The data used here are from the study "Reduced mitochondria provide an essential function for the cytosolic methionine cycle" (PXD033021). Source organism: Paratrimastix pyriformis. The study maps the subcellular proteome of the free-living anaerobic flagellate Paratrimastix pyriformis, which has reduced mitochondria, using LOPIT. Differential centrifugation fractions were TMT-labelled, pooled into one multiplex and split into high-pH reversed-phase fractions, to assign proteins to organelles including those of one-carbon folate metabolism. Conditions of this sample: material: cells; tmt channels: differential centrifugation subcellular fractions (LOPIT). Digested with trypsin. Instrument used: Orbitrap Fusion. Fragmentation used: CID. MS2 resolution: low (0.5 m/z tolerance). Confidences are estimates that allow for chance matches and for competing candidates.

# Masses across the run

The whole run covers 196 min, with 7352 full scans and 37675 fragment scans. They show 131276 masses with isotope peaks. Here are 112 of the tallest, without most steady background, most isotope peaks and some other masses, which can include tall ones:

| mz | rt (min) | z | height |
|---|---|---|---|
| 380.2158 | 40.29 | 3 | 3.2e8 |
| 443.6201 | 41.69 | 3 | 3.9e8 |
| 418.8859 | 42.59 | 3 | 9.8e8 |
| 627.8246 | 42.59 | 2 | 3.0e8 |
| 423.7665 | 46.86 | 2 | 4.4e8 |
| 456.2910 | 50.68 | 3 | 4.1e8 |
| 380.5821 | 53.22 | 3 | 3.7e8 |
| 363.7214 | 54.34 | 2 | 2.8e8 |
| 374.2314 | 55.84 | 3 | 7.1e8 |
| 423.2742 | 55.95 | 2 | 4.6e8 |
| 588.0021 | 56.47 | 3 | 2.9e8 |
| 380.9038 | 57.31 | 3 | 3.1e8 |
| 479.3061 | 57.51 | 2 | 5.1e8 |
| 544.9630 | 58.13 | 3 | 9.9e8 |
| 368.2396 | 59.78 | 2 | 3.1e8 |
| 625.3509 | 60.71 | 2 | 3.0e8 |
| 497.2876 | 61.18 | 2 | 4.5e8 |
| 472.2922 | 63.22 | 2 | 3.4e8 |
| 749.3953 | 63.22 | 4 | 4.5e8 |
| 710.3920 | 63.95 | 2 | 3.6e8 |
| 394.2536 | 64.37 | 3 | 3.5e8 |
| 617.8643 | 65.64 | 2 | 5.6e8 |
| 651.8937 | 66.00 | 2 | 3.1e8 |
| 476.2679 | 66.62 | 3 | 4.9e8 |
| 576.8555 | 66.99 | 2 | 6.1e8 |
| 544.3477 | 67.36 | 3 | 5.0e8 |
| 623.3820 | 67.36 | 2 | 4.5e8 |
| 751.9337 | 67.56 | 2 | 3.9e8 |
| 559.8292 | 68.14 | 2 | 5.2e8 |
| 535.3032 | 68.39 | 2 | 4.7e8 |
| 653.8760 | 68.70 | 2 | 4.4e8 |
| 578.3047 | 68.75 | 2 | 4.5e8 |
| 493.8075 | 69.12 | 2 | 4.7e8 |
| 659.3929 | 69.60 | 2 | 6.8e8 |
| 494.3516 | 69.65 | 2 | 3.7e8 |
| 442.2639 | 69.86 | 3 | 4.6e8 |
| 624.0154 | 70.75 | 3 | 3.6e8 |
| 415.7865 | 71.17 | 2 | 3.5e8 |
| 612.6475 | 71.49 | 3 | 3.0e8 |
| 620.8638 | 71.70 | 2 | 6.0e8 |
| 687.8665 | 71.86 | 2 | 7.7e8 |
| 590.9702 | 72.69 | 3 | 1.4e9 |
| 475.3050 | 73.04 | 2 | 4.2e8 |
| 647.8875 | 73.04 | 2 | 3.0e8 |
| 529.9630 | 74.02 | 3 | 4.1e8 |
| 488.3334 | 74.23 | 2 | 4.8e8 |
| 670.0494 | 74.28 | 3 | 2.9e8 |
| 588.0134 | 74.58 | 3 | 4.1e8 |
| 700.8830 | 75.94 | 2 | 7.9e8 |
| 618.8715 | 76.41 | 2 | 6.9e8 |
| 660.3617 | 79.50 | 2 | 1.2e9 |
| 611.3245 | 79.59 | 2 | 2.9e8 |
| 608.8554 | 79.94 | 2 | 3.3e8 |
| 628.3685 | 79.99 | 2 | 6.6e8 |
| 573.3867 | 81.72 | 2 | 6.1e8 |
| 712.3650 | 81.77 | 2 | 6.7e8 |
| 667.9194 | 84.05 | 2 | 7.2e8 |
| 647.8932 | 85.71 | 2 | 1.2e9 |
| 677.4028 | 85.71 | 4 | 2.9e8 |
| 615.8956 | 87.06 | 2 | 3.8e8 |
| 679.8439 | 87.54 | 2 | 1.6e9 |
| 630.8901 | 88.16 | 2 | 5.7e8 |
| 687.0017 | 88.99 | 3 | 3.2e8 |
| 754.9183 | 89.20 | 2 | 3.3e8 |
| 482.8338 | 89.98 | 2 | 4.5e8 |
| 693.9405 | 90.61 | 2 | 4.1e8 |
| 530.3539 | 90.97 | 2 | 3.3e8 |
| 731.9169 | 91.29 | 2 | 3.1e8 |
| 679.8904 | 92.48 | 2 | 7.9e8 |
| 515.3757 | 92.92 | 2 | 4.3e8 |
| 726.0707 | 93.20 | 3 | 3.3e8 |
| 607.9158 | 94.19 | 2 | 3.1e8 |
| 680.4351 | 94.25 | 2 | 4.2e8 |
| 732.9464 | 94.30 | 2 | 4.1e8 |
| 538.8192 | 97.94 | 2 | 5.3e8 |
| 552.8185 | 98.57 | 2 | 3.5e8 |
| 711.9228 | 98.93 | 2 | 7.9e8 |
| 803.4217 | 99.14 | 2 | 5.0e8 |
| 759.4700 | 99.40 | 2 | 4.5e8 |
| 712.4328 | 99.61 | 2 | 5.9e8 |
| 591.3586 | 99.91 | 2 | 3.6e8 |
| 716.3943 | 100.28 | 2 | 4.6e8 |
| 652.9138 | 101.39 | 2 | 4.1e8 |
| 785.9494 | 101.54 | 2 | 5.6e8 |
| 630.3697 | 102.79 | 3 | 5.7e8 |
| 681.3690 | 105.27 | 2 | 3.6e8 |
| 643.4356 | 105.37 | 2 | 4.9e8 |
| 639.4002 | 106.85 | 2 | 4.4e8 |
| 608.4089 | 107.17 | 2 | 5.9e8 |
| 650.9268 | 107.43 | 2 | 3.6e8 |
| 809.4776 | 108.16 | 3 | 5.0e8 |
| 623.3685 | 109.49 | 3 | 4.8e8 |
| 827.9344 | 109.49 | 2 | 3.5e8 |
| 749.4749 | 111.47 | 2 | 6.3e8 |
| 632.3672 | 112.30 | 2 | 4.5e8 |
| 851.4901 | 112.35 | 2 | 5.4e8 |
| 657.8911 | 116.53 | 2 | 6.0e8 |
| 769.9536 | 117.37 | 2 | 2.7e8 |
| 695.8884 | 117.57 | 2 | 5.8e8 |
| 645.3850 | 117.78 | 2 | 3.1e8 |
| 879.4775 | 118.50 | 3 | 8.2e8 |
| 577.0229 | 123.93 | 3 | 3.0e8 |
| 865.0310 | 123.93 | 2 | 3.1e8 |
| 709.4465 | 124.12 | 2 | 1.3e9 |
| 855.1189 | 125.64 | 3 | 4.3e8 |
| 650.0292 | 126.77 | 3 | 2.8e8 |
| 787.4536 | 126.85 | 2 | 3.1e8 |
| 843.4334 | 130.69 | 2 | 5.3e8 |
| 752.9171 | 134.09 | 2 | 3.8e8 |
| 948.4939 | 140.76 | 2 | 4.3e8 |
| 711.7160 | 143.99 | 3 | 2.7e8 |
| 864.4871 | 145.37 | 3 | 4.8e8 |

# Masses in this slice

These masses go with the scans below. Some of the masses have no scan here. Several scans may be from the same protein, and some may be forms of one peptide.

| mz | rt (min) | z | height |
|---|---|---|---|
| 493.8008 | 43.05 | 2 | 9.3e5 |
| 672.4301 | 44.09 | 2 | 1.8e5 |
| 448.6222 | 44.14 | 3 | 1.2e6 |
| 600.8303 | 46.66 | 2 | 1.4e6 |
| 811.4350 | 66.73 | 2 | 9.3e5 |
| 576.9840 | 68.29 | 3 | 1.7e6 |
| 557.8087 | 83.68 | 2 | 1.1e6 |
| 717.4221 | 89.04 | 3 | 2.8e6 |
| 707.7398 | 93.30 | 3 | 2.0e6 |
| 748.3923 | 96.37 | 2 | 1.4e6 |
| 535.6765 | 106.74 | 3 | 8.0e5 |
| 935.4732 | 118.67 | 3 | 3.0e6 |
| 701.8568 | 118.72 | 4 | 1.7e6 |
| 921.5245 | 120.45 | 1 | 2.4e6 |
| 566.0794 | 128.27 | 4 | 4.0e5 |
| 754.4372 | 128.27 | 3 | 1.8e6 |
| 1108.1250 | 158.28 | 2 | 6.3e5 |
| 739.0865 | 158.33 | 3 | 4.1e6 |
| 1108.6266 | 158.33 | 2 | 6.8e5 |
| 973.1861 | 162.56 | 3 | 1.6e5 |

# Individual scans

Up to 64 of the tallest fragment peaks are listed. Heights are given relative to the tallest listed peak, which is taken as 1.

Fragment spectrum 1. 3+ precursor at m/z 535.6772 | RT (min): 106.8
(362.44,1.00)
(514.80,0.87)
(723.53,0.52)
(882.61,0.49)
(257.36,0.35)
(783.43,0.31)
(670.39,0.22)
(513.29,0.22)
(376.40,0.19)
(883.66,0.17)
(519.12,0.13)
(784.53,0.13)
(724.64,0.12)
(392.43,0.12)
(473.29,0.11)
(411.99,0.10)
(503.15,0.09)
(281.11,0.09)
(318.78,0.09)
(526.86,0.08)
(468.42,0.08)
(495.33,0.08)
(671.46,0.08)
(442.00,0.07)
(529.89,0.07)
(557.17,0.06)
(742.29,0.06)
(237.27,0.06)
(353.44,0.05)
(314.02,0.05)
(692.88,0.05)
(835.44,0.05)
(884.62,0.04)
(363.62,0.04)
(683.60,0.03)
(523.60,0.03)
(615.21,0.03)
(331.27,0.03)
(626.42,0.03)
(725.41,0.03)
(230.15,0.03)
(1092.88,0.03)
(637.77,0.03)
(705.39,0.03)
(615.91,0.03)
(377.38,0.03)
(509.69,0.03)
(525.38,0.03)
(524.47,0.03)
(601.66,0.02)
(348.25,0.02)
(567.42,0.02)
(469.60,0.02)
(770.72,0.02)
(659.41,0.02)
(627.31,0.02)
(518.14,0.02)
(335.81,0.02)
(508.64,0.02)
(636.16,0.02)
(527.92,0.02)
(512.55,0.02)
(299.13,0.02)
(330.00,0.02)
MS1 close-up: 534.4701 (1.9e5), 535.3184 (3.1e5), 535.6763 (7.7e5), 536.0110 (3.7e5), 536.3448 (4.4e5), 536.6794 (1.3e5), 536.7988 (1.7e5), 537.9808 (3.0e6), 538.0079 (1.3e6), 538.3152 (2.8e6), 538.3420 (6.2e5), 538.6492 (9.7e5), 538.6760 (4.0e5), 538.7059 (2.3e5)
Peptide call: [TMT6plex]-TPLELVPLHK[TMT6plex]
Certainty: 99%
Fragment ions: 257.36: y2++, 331.27: b1+, 362.44: y4++, 376.40: y1+, 377.38: y1+ iso1, 392.43: b5++, 411.99: y5++, 442.00: b6++, 468.42: y6++, 495.33: y2-H2O+, 513.29: y2+, 626.42: y3+, 670.39: b4+, 671.46: b4+ iso1, 723.53: y4+, 724.64: y4+ iso1, 783.43: b5+, 784.53: b5+ iso1, 882.61: b6+, 883.66: b6+ iso1, 1092.88: b8+

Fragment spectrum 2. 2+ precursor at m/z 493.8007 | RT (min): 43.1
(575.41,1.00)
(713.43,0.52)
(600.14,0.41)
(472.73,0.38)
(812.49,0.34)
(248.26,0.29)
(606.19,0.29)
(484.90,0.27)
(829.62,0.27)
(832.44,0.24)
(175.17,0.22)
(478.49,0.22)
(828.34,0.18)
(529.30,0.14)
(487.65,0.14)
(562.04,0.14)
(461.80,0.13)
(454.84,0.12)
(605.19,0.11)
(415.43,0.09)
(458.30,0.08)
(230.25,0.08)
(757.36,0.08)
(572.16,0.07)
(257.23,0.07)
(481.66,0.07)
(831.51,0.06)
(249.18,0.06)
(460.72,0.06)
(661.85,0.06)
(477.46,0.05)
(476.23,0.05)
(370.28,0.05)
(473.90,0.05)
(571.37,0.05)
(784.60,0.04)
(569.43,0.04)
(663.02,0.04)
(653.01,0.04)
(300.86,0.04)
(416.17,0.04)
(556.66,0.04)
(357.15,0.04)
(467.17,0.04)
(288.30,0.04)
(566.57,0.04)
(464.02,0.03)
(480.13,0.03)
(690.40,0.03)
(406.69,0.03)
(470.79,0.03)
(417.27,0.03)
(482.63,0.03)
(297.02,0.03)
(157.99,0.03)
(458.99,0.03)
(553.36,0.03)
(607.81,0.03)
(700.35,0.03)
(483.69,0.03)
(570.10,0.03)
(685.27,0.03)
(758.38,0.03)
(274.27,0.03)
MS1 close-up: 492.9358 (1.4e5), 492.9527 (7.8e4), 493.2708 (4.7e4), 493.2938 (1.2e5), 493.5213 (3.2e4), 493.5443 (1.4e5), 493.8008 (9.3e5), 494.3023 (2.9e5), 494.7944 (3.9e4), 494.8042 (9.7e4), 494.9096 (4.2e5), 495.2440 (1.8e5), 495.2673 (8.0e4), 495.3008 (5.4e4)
Peptide call: [TMT6plex]-GGNAALVR
Certainty: 95%
Fragment ions: 175.17: y1+, 274.27: y2+, 370.28: y3-NH3+, 458.30: b3+ or y4+, 484.90: p-H2O++, 529.30: b4+ or y5+, 600.14: b5+, 700.35: y7+, 713.43: b6+, 812.49: b7+

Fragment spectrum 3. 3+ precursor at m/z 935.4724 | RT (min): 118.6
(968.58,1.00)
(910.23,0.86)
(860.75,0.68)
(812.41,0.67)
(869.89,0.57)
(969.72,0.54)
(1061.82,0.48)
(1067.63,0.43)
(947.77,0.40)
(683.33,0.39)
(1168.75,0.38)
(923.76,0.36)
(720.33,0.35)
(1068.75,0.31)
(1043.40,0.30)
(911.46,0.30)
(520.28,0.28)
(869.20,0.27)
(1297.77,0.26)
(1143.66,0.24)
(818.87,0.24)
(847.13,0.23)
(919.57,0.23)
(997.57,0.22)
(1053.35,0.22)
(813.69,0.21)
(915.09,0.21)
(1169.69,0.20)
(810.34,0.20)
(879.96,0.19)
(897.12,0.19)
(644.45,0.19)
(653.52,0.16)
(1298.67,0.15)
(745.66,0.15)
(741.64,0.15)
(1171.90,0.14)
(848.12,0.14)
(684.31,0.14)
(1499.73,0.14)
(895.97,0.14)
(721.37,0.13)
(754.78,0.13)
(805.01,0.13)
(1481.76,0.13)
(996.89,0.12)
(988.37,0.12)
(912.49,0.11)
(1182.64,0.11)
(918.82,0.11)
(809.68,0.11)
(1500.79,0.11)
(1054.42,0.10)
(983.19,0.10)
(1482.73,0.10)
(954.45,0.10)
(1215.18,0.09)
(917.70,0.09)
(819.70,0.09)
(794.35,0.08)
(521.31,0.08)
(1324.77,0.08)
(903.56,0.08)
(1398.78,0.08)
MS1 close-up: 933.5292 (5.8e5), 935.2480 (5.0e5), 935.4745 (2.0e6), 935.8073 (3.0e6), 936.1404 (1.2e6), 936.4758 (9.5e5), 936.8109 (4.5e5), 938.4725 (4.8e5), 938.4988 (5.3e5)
Peptide call: [TMT6plex]-FVEDSFVEDTTHTVGVEYGSK[TMT6plex]
Certainty: 99%
Fragment ions: 520.28: y3+, 521.31: y3+ iso1, 644.45: y10-H2O++, 653.52: y10++, 683.33: y4+, 684.31: y4+ iso1, 720.33: b4+, 721.37: b4+ iso1, 794.35: y5-H2O+, 812.41: y5+, 818.87: b12++, 869.89: b13++, 911.46: y6+, 912.49: y6+ iso1, 918.82: b14++, 947.77: b15++, 954.45: b6+, 968.58: y7+, 969.72: y7+ iso1, 996.89: b16++, 1043.40: y17++, 1061.82: b17++, 1067.63: y8+, 1068.75: y8+ iso1, 1168.75: y9+, 1169.69: y9+ iso1, 1182.64: b8+, 1215.18: b20++, 1398.78: b10+, 1499.73: b11+, 1500.79: b11+ iso1

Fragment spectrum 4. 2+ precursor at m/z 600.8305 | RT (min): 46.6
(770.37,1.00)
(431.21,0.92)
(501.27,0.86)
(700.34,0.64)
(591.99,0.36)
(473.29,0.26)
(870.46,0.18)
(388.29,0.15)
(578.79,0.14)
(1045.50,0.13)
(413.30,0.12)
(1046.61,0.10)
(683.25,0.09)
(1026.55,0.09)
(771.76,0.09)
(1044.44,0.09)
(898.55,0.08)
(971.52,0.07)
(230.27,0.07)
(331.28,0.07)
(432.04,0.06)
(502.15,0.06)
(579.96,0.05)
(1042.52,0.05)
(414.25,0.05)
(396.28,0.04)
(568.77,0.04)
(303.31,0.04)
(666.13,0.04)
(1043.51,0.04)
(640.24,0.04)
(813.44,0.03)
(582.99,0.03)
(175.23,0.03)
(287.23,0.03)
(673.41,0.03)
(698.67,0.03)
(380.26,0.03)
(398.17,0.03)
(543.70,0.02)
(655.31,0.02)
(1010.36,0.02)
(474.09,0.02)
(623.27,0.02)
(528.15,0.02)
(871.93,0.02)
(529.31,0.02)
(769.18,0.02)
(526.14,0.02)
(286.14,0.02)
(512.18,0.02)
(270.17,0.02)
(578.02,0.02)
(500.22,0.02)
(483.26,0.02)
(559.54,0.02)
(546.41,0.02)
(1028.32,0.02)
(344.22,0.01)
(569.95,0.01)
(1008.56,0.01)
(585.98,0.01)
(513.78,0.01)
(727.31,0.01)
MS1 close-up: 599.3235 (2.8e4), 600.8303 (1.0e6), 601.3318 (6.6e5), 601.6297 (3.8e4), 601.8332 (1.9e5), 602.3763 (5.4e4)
Peptide call: [TMT6plex]-TGIPGDQQR
Certainty: 99%
Fragment ions: 175.23: y1+, 331.28: b1+, 388.29: b2+, 413.30: y3-H2O+, 431.21: y3+, 432.04: y3+ iso1, 473.29: a3+, 501.27: b3+, 502.15: b3+ iso1, 591.99: p-H2O++, 655.31: b5+, 683.25: y6-NH3+, 700.34: y6+, 770.37: b6+, 813.44: y7+, 870.46: y8+, 898.55: b7+, 1008.56: b8-H2O+, 1026.55: b8+

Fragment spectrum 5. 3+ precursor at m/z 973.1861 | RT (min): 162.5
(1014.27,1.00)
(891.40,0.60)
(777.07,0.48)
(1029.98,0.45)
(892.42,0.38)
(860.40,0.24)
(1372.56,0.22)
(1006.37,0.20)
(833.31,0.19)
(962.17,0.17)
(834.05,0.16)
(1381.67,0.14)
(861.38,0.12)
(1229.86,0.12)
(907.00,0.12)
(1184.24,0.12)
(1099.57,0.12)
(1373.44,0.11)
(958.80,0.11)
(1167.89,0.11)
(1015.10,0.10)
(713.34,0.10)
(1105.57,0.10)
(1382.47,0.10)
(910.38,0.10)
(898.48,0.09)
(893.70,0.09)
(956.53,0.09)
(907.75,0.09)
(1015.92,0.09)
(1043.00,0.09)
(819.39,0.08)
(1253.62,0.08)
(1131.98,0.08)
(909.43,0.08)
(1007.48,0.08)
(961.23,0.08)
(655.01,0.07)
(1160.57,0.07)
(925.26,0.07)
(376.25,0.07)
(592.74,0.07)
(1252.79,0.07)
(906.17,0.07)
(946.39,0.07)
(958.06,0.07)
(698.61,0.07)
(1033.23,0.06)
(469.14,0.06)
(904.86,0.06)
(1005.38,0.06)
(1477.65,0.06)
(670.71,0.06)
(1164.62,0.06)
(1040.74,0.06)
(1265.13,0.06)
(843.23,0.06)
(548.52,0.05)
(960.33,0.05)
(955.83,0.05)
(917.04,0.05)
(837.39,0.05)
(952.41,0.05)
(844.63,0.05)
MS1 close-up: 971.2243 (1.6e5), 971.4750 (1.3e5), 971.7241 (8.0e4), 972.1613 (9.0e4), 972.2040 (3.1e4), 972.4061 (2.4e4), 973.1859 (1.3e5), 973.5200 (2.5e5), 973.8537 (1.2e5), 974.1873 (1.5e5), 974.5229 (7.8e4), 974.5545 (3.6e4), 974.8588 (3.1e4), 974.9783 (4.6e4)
Peptide call: [TMT6plex]-VNNSTDRPVLVQIFVDGISVMGGDR
Certainty: 90%
Fragment ions: 713.34: b11++, 777.07: b12++, 833.31: b13++, 860.40: b6+, 861.38: b6+ iso1, 891.40: y9+, 892.42: y9+ iso1, 898.48: b14-NH3++ or b14-H2O++, 907.00: b14++, 956.53: b15++, 1006.37: y10+, 1007.48: y10+ iso1, 1014.27: b16++, 1029.98: y19++, 1043.00: b17++, 1099.57: b18++, 1105.57: y11+, 1372.56: b24++

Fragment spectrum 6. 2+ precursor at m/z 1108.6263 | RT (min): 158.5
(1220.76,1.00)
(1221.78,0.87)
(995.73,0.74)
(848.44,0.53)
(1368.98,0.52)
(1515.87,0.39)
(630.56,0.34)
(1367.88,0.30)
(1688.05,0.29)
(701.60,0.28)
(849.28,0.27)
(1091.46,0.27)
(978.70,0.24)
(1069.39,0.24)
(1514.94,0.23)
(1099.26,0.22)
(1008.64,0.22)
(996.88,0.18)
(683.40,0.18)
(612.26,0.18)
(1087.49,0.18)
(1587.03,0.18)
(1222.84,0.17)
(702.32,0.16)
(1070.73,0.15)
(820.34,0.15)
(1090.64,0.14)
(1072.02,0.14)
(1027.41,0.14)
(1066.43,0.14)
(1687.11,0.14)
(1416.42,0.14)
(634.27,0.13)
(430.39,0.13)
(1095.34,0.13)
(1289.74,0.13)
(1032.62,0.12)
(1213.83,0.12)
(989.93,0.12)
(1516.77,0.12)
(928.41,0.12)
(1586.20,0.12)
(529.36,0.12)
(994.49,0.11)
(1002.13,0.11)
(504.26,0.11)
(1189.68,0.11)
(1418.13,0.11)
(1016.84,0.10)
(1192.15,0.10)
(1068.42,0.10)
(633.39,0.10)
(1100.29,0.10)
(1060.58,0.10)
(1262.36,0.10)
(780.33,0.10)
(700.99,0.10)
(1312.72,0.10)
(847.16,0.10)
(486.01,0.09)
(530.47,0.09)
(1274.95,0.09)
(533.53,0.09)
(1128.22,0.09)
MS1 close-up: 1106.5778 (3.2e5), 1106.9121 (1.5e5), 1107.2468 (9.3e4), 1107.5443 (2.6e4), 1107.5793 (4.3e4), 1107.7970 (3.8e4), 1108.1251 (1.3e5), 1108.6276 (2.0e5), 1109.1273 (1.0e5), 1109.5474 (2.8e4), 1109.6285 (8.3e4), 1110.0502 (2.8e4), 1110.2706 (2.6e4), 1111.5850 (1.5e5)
Peptide call: [TMT6plex]-TVVTAFFPETLFEQK[TMT6plex] as its M+1 isotope
Certainty: 99%
Fragment ions: 430.39: b2+, 529.36: b3+, 630.56: b4+, 633.39: y3+, 701.60: b5+, 848.44: b6+, 849.28: b6+ iso1, 995.73: b7+, 996.88: b7+ iso1, 1099.26: p-H2O++, 1220.76: y8+, 1367.88: y9+, 1514.94: y10+, 1687.11: y12+

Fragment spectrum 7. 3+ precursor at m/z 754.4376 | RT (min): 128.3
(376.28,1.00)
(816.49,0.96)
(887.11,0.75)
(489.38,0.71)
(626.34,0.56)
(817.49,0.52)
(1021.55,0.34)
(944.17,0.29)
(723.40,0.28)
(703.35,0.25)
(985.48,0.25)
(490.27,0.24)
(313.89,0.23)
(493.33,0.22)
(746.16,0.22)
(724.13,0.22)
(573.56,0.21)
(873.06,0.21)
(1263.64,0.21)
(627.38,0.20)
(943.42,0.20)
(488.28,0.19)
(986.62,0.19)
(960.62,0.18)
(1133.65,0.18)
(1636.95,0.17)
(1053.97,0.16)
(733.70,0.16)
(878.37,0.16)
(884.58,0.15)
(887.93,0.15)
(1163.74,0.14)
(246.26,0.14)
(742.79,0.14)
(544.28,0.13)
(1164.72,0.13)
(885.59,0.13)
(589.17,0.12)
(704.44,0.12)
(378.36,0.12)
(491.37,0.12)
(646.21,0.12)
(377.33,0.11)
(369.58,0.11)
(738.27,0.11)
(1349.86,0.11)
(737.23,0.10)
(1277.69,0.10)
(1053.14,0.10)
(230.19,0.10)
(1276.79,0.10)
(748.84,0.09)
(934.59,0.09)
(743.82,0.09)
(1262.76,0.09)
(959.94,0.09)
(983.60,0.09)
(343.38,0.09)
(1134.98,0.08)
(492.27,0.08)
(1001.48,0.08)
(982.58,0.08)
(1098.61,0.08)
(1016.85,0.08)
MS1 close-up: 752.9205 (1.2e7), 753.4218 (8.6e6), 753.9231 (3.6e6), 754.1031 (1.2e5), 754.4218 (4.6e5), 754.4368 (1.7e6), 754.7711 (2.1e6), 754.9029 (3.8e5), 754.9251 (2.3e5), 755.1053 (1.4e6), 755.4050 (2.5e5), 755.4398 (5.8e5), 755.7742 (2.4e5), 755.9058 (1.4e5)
Peptide call: [TMT6plex]-IFVGGLPSYLTEEHIK[TMT6plex]
Certainty: 99%
Fragment ions: 313.89: y3++, 376.28: y1+, 377.33: y1+ iso1, 378.36: y4++, 489.38: y2+, 493.33: y6++, 626.34: y3+, 627.38: y3+ iso1, 703.35: b5+, 704.44: b5+ iso1, 723.40: y10++, 816.49: b6+, 817.49: b6+ iso1, 884.58: y5+, 887.11: b14++, 934.59: b15-H2O++, 943.42: b15++, 959.94: y15++, 982.58: b8-H2O+, 985.48: y6+, 986.62: y6+ iso1, 1098.61: y7+, 1163.74: b9+, 1164.72: b9+ iso1, 1276.79: b10+

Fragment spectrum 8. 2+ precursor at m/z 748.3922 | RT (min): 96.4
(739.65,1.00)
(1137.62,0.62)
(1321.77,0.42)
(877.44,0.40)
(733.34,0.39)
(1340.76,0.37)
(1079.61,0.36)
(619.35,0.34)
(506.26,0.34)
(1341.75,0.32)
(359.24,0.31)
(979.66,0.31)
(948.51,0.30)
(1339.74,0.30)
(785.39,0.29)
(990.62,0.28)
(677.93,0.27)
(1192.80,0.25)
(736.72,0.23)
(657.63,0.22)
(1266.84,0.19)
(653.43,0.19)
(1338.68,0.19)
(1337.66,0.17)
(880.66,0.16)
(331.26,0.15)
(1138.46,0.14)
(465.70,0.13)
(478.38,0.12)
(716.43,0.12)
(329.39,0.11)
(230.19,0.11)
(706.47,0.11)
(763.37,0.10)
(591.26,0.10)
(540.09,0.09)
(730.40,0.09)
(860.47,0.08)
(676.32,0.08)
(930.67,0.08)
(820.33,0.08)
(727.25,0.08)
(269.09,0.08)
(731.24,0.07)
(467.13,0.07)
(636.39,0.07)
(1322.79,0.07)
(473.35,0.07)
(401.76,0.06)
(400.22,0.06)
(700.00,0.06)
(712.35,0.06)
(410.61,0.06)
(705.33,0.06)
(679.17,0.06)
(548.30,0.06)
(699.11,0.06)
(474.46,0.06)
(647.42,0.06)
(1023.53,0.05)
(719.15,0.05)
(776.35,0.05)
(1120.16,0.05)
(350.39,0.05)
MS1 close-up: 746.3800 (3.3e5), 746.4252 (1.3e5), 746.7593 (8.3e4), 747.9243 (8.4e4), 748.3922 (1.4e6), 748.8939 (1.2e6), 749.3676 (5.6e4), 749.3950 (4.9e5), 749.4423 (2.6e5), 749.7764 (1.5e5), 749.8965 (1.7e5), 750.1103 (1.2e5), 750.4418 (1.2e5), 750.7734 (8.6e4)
Peptide call: [TMT6plex]-EFINSQMLER
Certainty: 99%
Fragment ions: 331.26: a1+, 359.24: b1+, 400.22: y3-NH3+, 478.38: a2+, 506.26: b2+, 548.30: y4+, 591.26: a3+, 619.35: b3+, 676.32: y5+, 705.33: a4+, 716.43: b4-NH3+, 733.34: b4+, 739.65: p-H2O++, 763.37: y6+, 820.33: b5+, 860.47: y7-NH3+, 877.44: y7+, 948.51: b6+, 990.62: y8+, 1079.61: b7+, 1137.62: y9+, 1138.46: y9+ iso1, 1321.77: b9+, 1322.79: b9+ iso1

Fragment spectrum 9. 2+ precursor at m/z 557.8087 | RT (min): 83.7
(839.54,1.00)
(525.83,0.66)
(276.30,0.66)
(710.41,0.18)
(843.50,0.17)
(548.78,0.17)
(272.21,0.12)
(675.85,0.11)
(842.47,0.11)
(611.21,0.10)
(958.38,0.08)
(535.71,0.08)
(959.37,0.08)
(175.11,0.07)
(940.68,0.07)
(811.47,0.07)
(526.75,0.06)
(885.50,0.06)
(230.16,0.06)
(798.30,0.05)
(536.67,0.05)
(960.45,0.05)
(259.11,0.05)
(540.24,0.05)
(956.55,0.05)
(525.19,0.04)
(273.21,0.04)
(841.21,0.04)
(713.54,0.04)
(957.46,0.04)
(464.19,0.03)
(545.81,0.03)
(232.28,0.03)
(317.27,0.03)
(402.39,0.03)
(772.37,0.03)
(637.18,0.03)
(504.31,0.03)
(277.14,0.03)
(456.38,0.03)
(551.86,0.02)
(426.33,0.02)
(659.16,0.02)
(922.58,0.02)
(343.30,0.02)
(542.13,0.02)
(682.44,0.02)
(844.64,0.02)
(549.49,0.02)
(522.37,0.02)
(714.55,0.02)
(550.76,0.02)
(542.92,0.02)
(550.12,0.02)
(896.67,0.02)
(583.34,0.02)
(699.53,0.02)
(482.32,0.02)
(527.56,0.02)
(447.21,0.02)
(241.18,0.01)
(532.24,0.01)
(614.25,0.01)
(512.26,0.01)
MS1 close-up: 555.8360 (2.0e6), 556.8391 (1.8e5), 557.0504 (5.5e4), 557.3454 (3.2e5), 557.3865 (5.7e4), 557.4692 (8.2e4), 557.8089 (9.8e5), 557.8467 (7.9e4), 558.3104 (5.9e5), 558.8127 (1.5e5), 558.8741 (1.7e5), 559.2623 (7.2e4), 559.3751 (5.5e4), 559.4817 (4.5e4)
Peptide call: [TMT6plex]-SFFVETR
Certainty: 98%
Fragment ions: 175.11: y1+, 259.11: y2-NH3+, 276.30: y2+, 317.27: b1+, 464.19: b2+, 504.31: y4+, 548.78: p-H2O++, 611.21: b3+, 710.41: b4+, 798.30: y6+, 811.47: a5+, 839.54: b5+, 940.68: b6+

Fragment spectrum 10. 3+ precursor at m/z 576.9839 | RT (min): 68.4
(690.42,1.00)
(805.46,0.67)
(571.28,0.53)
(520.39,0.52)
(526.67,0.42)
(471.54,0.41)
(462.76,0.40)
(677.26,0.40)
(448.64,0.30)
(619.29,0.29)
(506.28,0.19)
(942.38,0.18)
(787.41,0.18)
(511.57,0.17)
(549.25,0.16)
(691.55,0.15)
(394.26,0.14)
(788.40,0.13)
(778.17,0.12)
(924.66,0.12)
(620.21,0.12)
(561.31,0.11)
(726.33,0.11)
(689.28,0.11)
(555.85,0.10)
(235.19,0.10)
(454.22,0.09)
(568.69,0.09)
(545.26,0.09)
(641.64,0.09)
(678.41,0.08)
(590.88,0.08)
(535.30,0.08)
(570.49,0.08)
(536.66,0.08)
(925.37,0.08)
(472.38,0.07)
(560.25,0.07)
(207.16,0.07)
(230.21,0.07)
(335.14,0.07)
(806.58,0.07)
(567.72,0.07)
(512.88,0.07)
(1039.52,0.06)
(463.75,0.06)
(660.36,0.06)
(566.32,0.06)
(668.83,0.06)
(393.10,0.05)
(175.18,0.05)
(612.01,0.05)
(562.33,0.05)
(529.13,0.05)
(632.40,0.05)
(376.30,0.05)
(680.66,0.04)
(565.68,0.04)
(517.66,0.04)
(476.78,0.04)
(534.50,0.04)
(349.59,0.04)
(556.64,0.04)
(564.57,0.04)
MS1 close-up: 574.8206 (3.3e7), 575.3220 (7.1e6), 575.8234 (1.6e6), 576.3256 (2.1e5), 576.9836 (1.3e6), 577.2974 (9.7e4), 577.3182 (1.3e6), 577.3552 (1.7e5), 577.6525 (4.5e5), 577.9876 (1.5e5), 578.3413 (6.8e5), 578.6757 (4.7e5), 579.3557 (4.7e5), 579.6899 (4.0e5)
Peptide call: [TMT6plex]-YILAPHQQTIC[Carbamidomethyl]R
Certainty: 99%
Fragment ions: 175.18: y1+, 335.14: y2+, 393.10: b1+, 394.26: y6-H2O++ or b5++, 462.76: b6++, 471.54: y7++, 506.28: b2+, 520.39: y8++, 526.67: b7++, 549.25: y4+, 555.85: y9++, 571.28: p-H2O+++, 590.88: b8++, 619.29: b3+, 620.21: b3+ iso1, 641.64: b9++, 668.83: y11++, 677.26: y5+, 678.41: y5+ iso1, 690.42: b4+, 691.55: b4+ iso1, 778.17: b11++, 787.41: b5+, 805.46: y6+, 806.58: y6+ iso1, 924.66: b6+, 925.37: y7-NH3+, 942.38: y7+, 1039.52: y8+

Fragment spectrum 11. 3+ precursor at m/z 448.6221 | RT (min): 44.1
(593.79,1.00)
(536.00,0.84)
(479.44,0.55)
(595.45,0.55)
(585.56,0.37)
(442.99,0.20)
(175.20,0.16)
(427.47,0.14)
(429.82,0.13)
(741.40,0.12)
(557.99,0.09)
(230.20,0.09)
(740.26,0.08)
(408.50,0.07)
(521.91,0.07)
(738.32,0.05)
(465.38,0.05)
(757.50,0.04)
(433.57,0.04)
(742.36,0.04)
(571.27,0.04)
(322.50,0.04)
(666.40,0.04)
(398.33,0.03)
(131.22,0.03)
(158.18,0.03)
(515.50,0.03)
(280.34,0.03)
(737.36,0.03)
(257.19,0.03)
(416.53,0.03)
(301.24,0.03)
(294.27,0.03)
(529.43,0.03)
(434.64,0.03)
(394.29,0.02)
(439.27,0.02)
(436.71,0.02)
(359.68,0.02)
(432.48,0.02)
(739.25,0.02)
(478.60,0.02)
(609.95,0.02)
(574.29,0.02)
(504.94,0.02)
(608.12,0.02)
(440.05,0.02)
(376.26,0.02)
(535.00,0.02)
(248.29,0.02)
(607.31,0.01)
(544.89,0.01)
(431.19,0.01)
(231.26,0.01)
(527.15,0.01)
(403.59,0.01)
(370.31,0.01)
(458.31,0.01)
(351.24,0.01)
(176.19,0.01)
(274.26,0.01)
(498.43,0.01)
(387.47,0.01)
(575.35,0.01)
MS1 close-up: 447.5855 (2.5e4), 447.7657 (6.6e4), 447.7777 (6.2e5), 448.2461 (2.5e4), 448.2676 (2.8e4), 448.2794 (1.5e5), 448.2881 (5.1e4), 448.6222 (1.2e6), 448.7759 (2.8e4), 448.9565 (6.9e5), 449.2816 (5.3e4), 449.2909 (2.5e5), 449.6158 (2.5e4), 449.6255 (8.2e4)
Peptide call: [TMT6plex]-K[TMT6plex]GGNAALVR
Certainty: 99%
Fragment ions: 175.20: y1+, 408.50: b4++, 442.99: p-H2O+++, 479.44: b6++, 529.43: y5+, 536.00: b7++, 585.56: b8++, 740.26: y8-NH3+, 757.50: y8+

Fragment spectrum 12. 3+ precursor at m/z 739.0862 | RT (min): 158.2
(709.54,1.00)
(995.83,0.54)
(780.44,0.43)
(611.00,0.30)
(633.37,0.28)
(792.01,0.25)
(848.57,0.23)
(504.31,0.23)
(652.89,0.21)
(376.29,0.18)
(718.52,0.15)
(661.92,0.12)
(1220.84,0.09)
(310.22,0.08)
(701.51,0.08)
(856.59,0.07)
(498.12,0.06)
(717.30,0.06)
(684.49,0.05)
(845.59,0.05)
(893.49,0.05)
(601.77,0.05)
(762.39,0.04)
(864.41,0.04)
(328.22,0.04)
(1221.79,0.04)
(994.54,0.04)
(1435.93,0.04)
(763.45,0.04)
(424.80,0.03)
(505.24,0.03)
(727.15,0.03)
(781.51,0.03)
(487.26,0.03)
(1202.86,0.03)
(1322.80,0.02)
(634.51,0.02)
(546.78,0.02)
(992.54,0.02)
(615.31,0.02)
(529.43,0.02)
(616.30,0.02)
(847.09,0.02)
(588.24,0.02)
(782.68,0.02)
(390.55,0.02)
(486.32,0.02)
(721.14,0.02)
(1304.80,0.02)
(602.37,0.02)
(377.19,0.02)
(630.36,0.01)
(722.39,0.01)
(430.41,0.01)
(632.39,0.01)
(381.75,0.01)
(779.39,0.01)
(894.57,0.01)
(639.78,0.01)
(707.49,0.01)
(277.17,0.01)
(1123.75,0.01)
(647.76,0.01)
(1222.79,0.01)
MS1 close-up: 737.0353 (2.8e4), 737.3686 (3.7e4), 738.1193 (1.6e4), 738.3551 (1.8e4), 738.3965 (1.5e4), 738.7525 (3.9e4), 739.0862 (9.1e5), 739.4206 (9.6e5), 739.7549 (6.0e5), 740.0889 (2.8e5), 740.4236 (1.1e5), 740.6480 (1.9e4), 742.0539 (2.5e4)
Peptide call: [TMT6plex]-TVVTAFFPETLFEQK[TMT6plex]
Certainty: 99%
Fragment ions: 376.29: y1+, 377.19: y1+ iso1, 487.26: y2-NH3+, 504.31: y2+, 505.24: y2+ iso1, 529.43: b3+, 546.78: b8++, 611.00: y8++, 615.31: y3-H2O+, 633.37: y3+, 634.51: y3+ iso1, 652.89: b10-H2O++, 661.92: b10++, 684.49: y9++, 701.51: b5+, 709.54: b11-H2O++, 718.52: b11++, 762.39: y4-H2O+, 780.44: y4+, 781.51: y4+ iso1, 792.01: b12++, 848.57: b6+, 856.59: b13++, 994.54: y6+, 995.83: b7+, 1220.84: y8+, 1322.80: b10+, 1435.93: b11+

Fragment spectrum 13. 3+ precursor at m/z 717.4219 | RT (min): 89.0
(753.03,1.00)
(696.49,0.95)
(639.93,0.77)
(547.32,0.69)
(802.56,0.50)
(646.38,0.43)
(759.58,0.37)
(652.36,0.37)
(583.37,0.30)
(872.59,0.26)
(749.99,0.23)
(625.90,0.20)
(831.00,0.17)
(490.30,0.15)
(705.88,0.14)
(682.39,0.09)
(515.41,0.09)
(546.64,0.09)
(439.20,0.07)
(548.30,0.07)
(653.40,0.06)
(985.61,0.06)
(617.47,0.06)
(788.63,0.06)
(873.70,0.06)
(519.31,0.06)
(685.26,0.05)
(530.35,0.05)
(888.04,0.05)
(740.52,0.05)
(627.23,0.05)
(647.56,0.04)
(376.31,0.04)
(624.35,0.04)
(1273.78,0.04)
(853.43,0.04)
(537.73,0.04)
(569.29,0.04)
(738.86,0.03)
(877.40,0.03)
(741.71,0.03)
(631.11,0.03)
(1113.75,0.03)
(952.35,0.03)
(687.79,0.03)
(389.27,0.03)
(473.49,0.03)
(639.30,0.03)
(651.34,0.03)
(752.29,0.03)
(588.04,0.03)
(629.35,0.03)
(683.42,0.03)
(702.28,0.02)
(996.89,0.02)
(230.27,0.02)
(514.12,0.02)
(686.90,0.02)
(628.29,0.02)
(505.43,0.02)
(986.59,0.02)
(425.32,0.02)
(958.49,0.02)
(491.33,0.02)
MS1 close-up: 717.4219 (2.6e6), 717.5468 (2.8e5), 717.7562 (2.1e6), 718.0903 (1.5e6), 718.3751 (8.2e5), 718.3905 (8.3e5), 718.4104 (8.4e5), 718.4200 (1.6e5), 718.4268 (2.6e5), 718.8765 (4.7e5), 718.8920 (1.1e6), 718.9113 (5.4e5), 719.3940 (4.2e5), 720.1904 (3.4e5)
Peptide call: [TMT6plex]-TLAHPQC[Carbamidomethyl]QIILVGNK[TMT6plex]
Certainty: 99%
Fragment ions: 376.31: y1+, 439.20: b6++, 490.30: y2+, 491.33: y2+ iso1, 515.41: b3+, 519.31: b7++, 530.35: y3-NH3+, 547.32: y3+, 548.30: y3+ iso1, 583.37: b8++, 624.35: a4+, 629.35: y4-NH3+, 639.93: b9++, 646.38: y4+, 647.56: y4+ iso1, 652.36: b4+, 653.40: b4+ iso1, 696.49: b10++, 749.99: y11++, 753.03: b11++, 759.58: y5+, 802.56: b12++, 831.00: b13++, 872.59: y6+, 873.70: y6+ iso1, 877.40: b6+, 888.04: b14++, 985.61: y7+, 986.59: y7+ iso1, 1113.75: y8+, 1273.78: y9+

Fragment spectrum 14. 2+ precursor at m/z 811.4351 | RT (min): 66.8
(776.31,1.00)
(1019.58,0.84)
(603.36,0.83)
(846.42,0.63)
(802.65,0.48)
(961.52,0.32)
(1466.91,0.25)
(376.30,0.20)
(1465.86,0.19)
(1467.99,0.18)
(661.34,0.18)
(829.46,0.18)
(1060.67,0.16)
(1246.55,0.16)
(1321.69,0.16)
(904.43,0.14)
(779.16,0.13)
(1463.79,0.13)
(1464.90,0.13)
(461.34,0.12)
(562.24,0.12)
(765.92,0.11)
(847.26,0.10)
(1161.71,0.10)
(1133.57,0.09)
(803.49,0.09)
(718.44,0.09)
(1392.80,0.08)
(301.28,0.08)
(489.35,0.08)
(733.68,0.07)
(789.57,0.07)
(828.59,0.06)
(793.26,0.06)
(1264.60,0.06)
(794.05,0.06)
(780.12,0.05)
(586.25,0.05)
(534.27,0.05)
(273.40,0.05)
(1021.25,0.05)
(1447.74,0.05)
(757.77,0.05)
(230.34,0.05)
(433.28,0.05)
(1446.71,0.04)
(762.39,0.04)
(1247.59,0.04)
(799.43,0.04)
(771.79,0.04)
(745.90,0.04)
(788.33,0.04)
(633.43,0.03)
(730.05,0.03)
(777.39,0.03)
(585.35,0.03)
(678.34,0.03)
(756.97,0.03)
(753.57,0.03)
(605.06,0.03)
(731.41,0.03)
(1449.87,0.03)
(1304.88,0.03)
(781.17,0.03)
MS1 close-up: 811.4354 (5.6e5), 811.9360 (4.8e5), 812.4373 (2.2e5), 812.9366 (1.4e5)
Peptide call: [TMT6plex]-AC[Carbamidomethyl]TVDQDNLK[TMT6plex]
Certainty: 99%
Fragment ions: 273.40: a1+, 301.28: b1+, 376.30: y1+, 433.28: a2+, 461.34: b2+, 489.35: y2+, 534.27: a3+, 562.24: b3+, 585.35: y3-H2O+, 586.25: y3-NH3+, 603.36: y3+, 633.43: a4+, 661.34: b4+, 718.44: y4+, 776.31: b5+, 777.39: b5+ iso1, 802.65: p-H2O++, 828.59: y5-H2O+, 829.46: y5-NH3+, 846.42: y5+, 847.26: y5+ iso1, 904.43: b6+, 961.52: y6+, 1019.58: b7+, 1060.67: y7+, 1133.57: b8+, 1161.71: y8+, 1246.55: b9+, 1247.59: b9+ iso1, 1321.69: y9+

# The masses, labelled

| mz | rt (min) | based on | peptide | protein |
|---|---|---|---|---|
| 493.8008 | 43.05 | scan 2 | [TMT6plex]-GGNAALVR | Ras-related protein Rab-4B (A0ABQ8UA74) |
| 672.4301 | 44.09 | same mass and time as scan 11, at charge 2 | [TMT6plex]-K[TMT6plex]GGNAALVR | Ras-related protein Rab-4B (A0ABQ8UA74) |
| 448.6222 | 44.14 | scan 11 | [TMT6plex]-K[TMT6plex]GGNAALVR | Ras-related protein Rab-4B (A0ABQ8UA74) |
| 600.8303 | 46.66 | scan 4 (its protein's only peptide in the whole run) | [TMT6plex]-TGIPGDQQR | Ubiquitin family (A0ABQ8U838) (rests on one peptide) |
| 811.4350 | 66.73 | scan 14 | [TMT6plex]-AC[Carbamidomethyl]TVDQDNLK[TMT6plex] | Uncharacterized protein (A0ABQ8UUR5) |
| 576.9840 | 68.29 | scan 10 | [TMT6plex]-YILAPHQQTIC[Carbamidomethyl]R | Uncharacterized protein (A0ABQ8UUR5) |
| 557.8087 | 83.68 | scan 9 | [TMT6plex]-SFFVETR | Serine/threonine-protein phosphatase 6 regulatory ankyrin repeat subunit B (A0ABQ8UNZ6) |
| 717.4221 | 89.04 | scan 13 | [TMT6plex]-TLAHPQC[Carbamidomethyl]QIILVGNK[TMT6plex] | Ras-related protein Rab-4B (A0ABQ8UA74) |
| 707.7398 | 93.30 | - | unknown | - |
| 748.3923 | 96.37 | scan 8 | [TMT6plex]-EFINSQMLER | Splicing factor U2AF 50 kDa subunit (A0ABQ8UD87) |
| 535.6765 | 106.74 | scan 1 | [TMT6plex]-TPLELVPLHK[TMT6plex] | Serine/threonine-protein phosphatase 6 regulatory ankyrin repeat subunit B (A0ABQ8UNZ6) |
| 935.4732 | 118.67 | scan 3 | [TMT6plex]-FVEDSFVEDTTHTVGVEYGSK[TMT6plex] | Ras-related protein Rab-4B (A0ABQ8UA74) |
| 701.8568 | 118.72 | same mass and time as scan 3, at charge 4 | [TMT6plex]-FVEDSFVEDTTHTVGVEYGSK[TMT6plex] | Ras-related protein Rab-4B (A0ABQ8UA74) |
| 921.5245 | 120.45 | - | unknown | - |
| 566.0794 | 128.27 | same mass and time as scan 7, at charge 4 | [TMT6plex]-IFVGGLPSYLTEEHIK[TMT6plex] | Splicing factor U2AF 50 kDa subunit (A0ABQ8UD87) |
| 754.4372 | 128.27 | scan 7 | [TMT6plex]-IFVGGLPSYLTEEHIK[TMT6plex] | Splicing factor U2AF 50 kDa subunit (A0ABQ8UD87) |
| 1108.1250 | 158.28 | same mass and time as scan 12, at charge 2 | [TMT6plex]-TVVTAFFPETLFEQK[TMT6plex] | Splicing factor U2AF 50 kDa subunit (A0ABQ8UD87) |
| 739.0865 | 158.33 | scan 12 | [TMT6plex]-TVVTAFFPETLFEQK[TMT6plex] | Splicing factor U2AF 50 kDa subunit (A0ABQ8UD87) |
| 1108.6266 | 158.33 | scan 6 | [TMT6plex]-TVVTAFFPETLFEQK[TMT6plex] as its M+1 isotope | Splicing factor U2AF 50 kDa subunit (A0ABQ8UD87) |
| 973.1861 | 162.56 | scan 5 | [TMT6plex]-VNNSTDRPVLVQIFVDGISVMGGDR | Uncharacterized protein (A0ABQ8UUR5) |

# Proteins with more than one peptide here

- Scans 1 and 9: 2 peptides of Serine/threonine-protein phosphatase 6 regulatory ankyrin repeat subunit B (PAPYR_4756, A0ABQ8UNZ6). These scans cover residues 300-309 and 533-539 of its 810 residues.
- Scans 2, 3, 11 and 13: 4 peptides of Ras-related protein Rab-4B (PAPYR_10434, A0ABQ8UA74). These scans cover residues 28-48, 108-122 and 197-205 of its 236 residues.
- Scans 5, 10 and 14: 3 peptides of Uncharacterized protein (PAPYR_1286, A0ABQ8UUR5). These scans cover residues 46-82 and 148-157 of its 215 residues.
- Scans 6, 7, 8 and 12: 3 peptides of Splicing factor U2AF 50 kDa subunit (PAPYR_10408, A0ABQ8UD87). These scans cover residues 257-266, 456-471 and 683-697 of its 701 residues.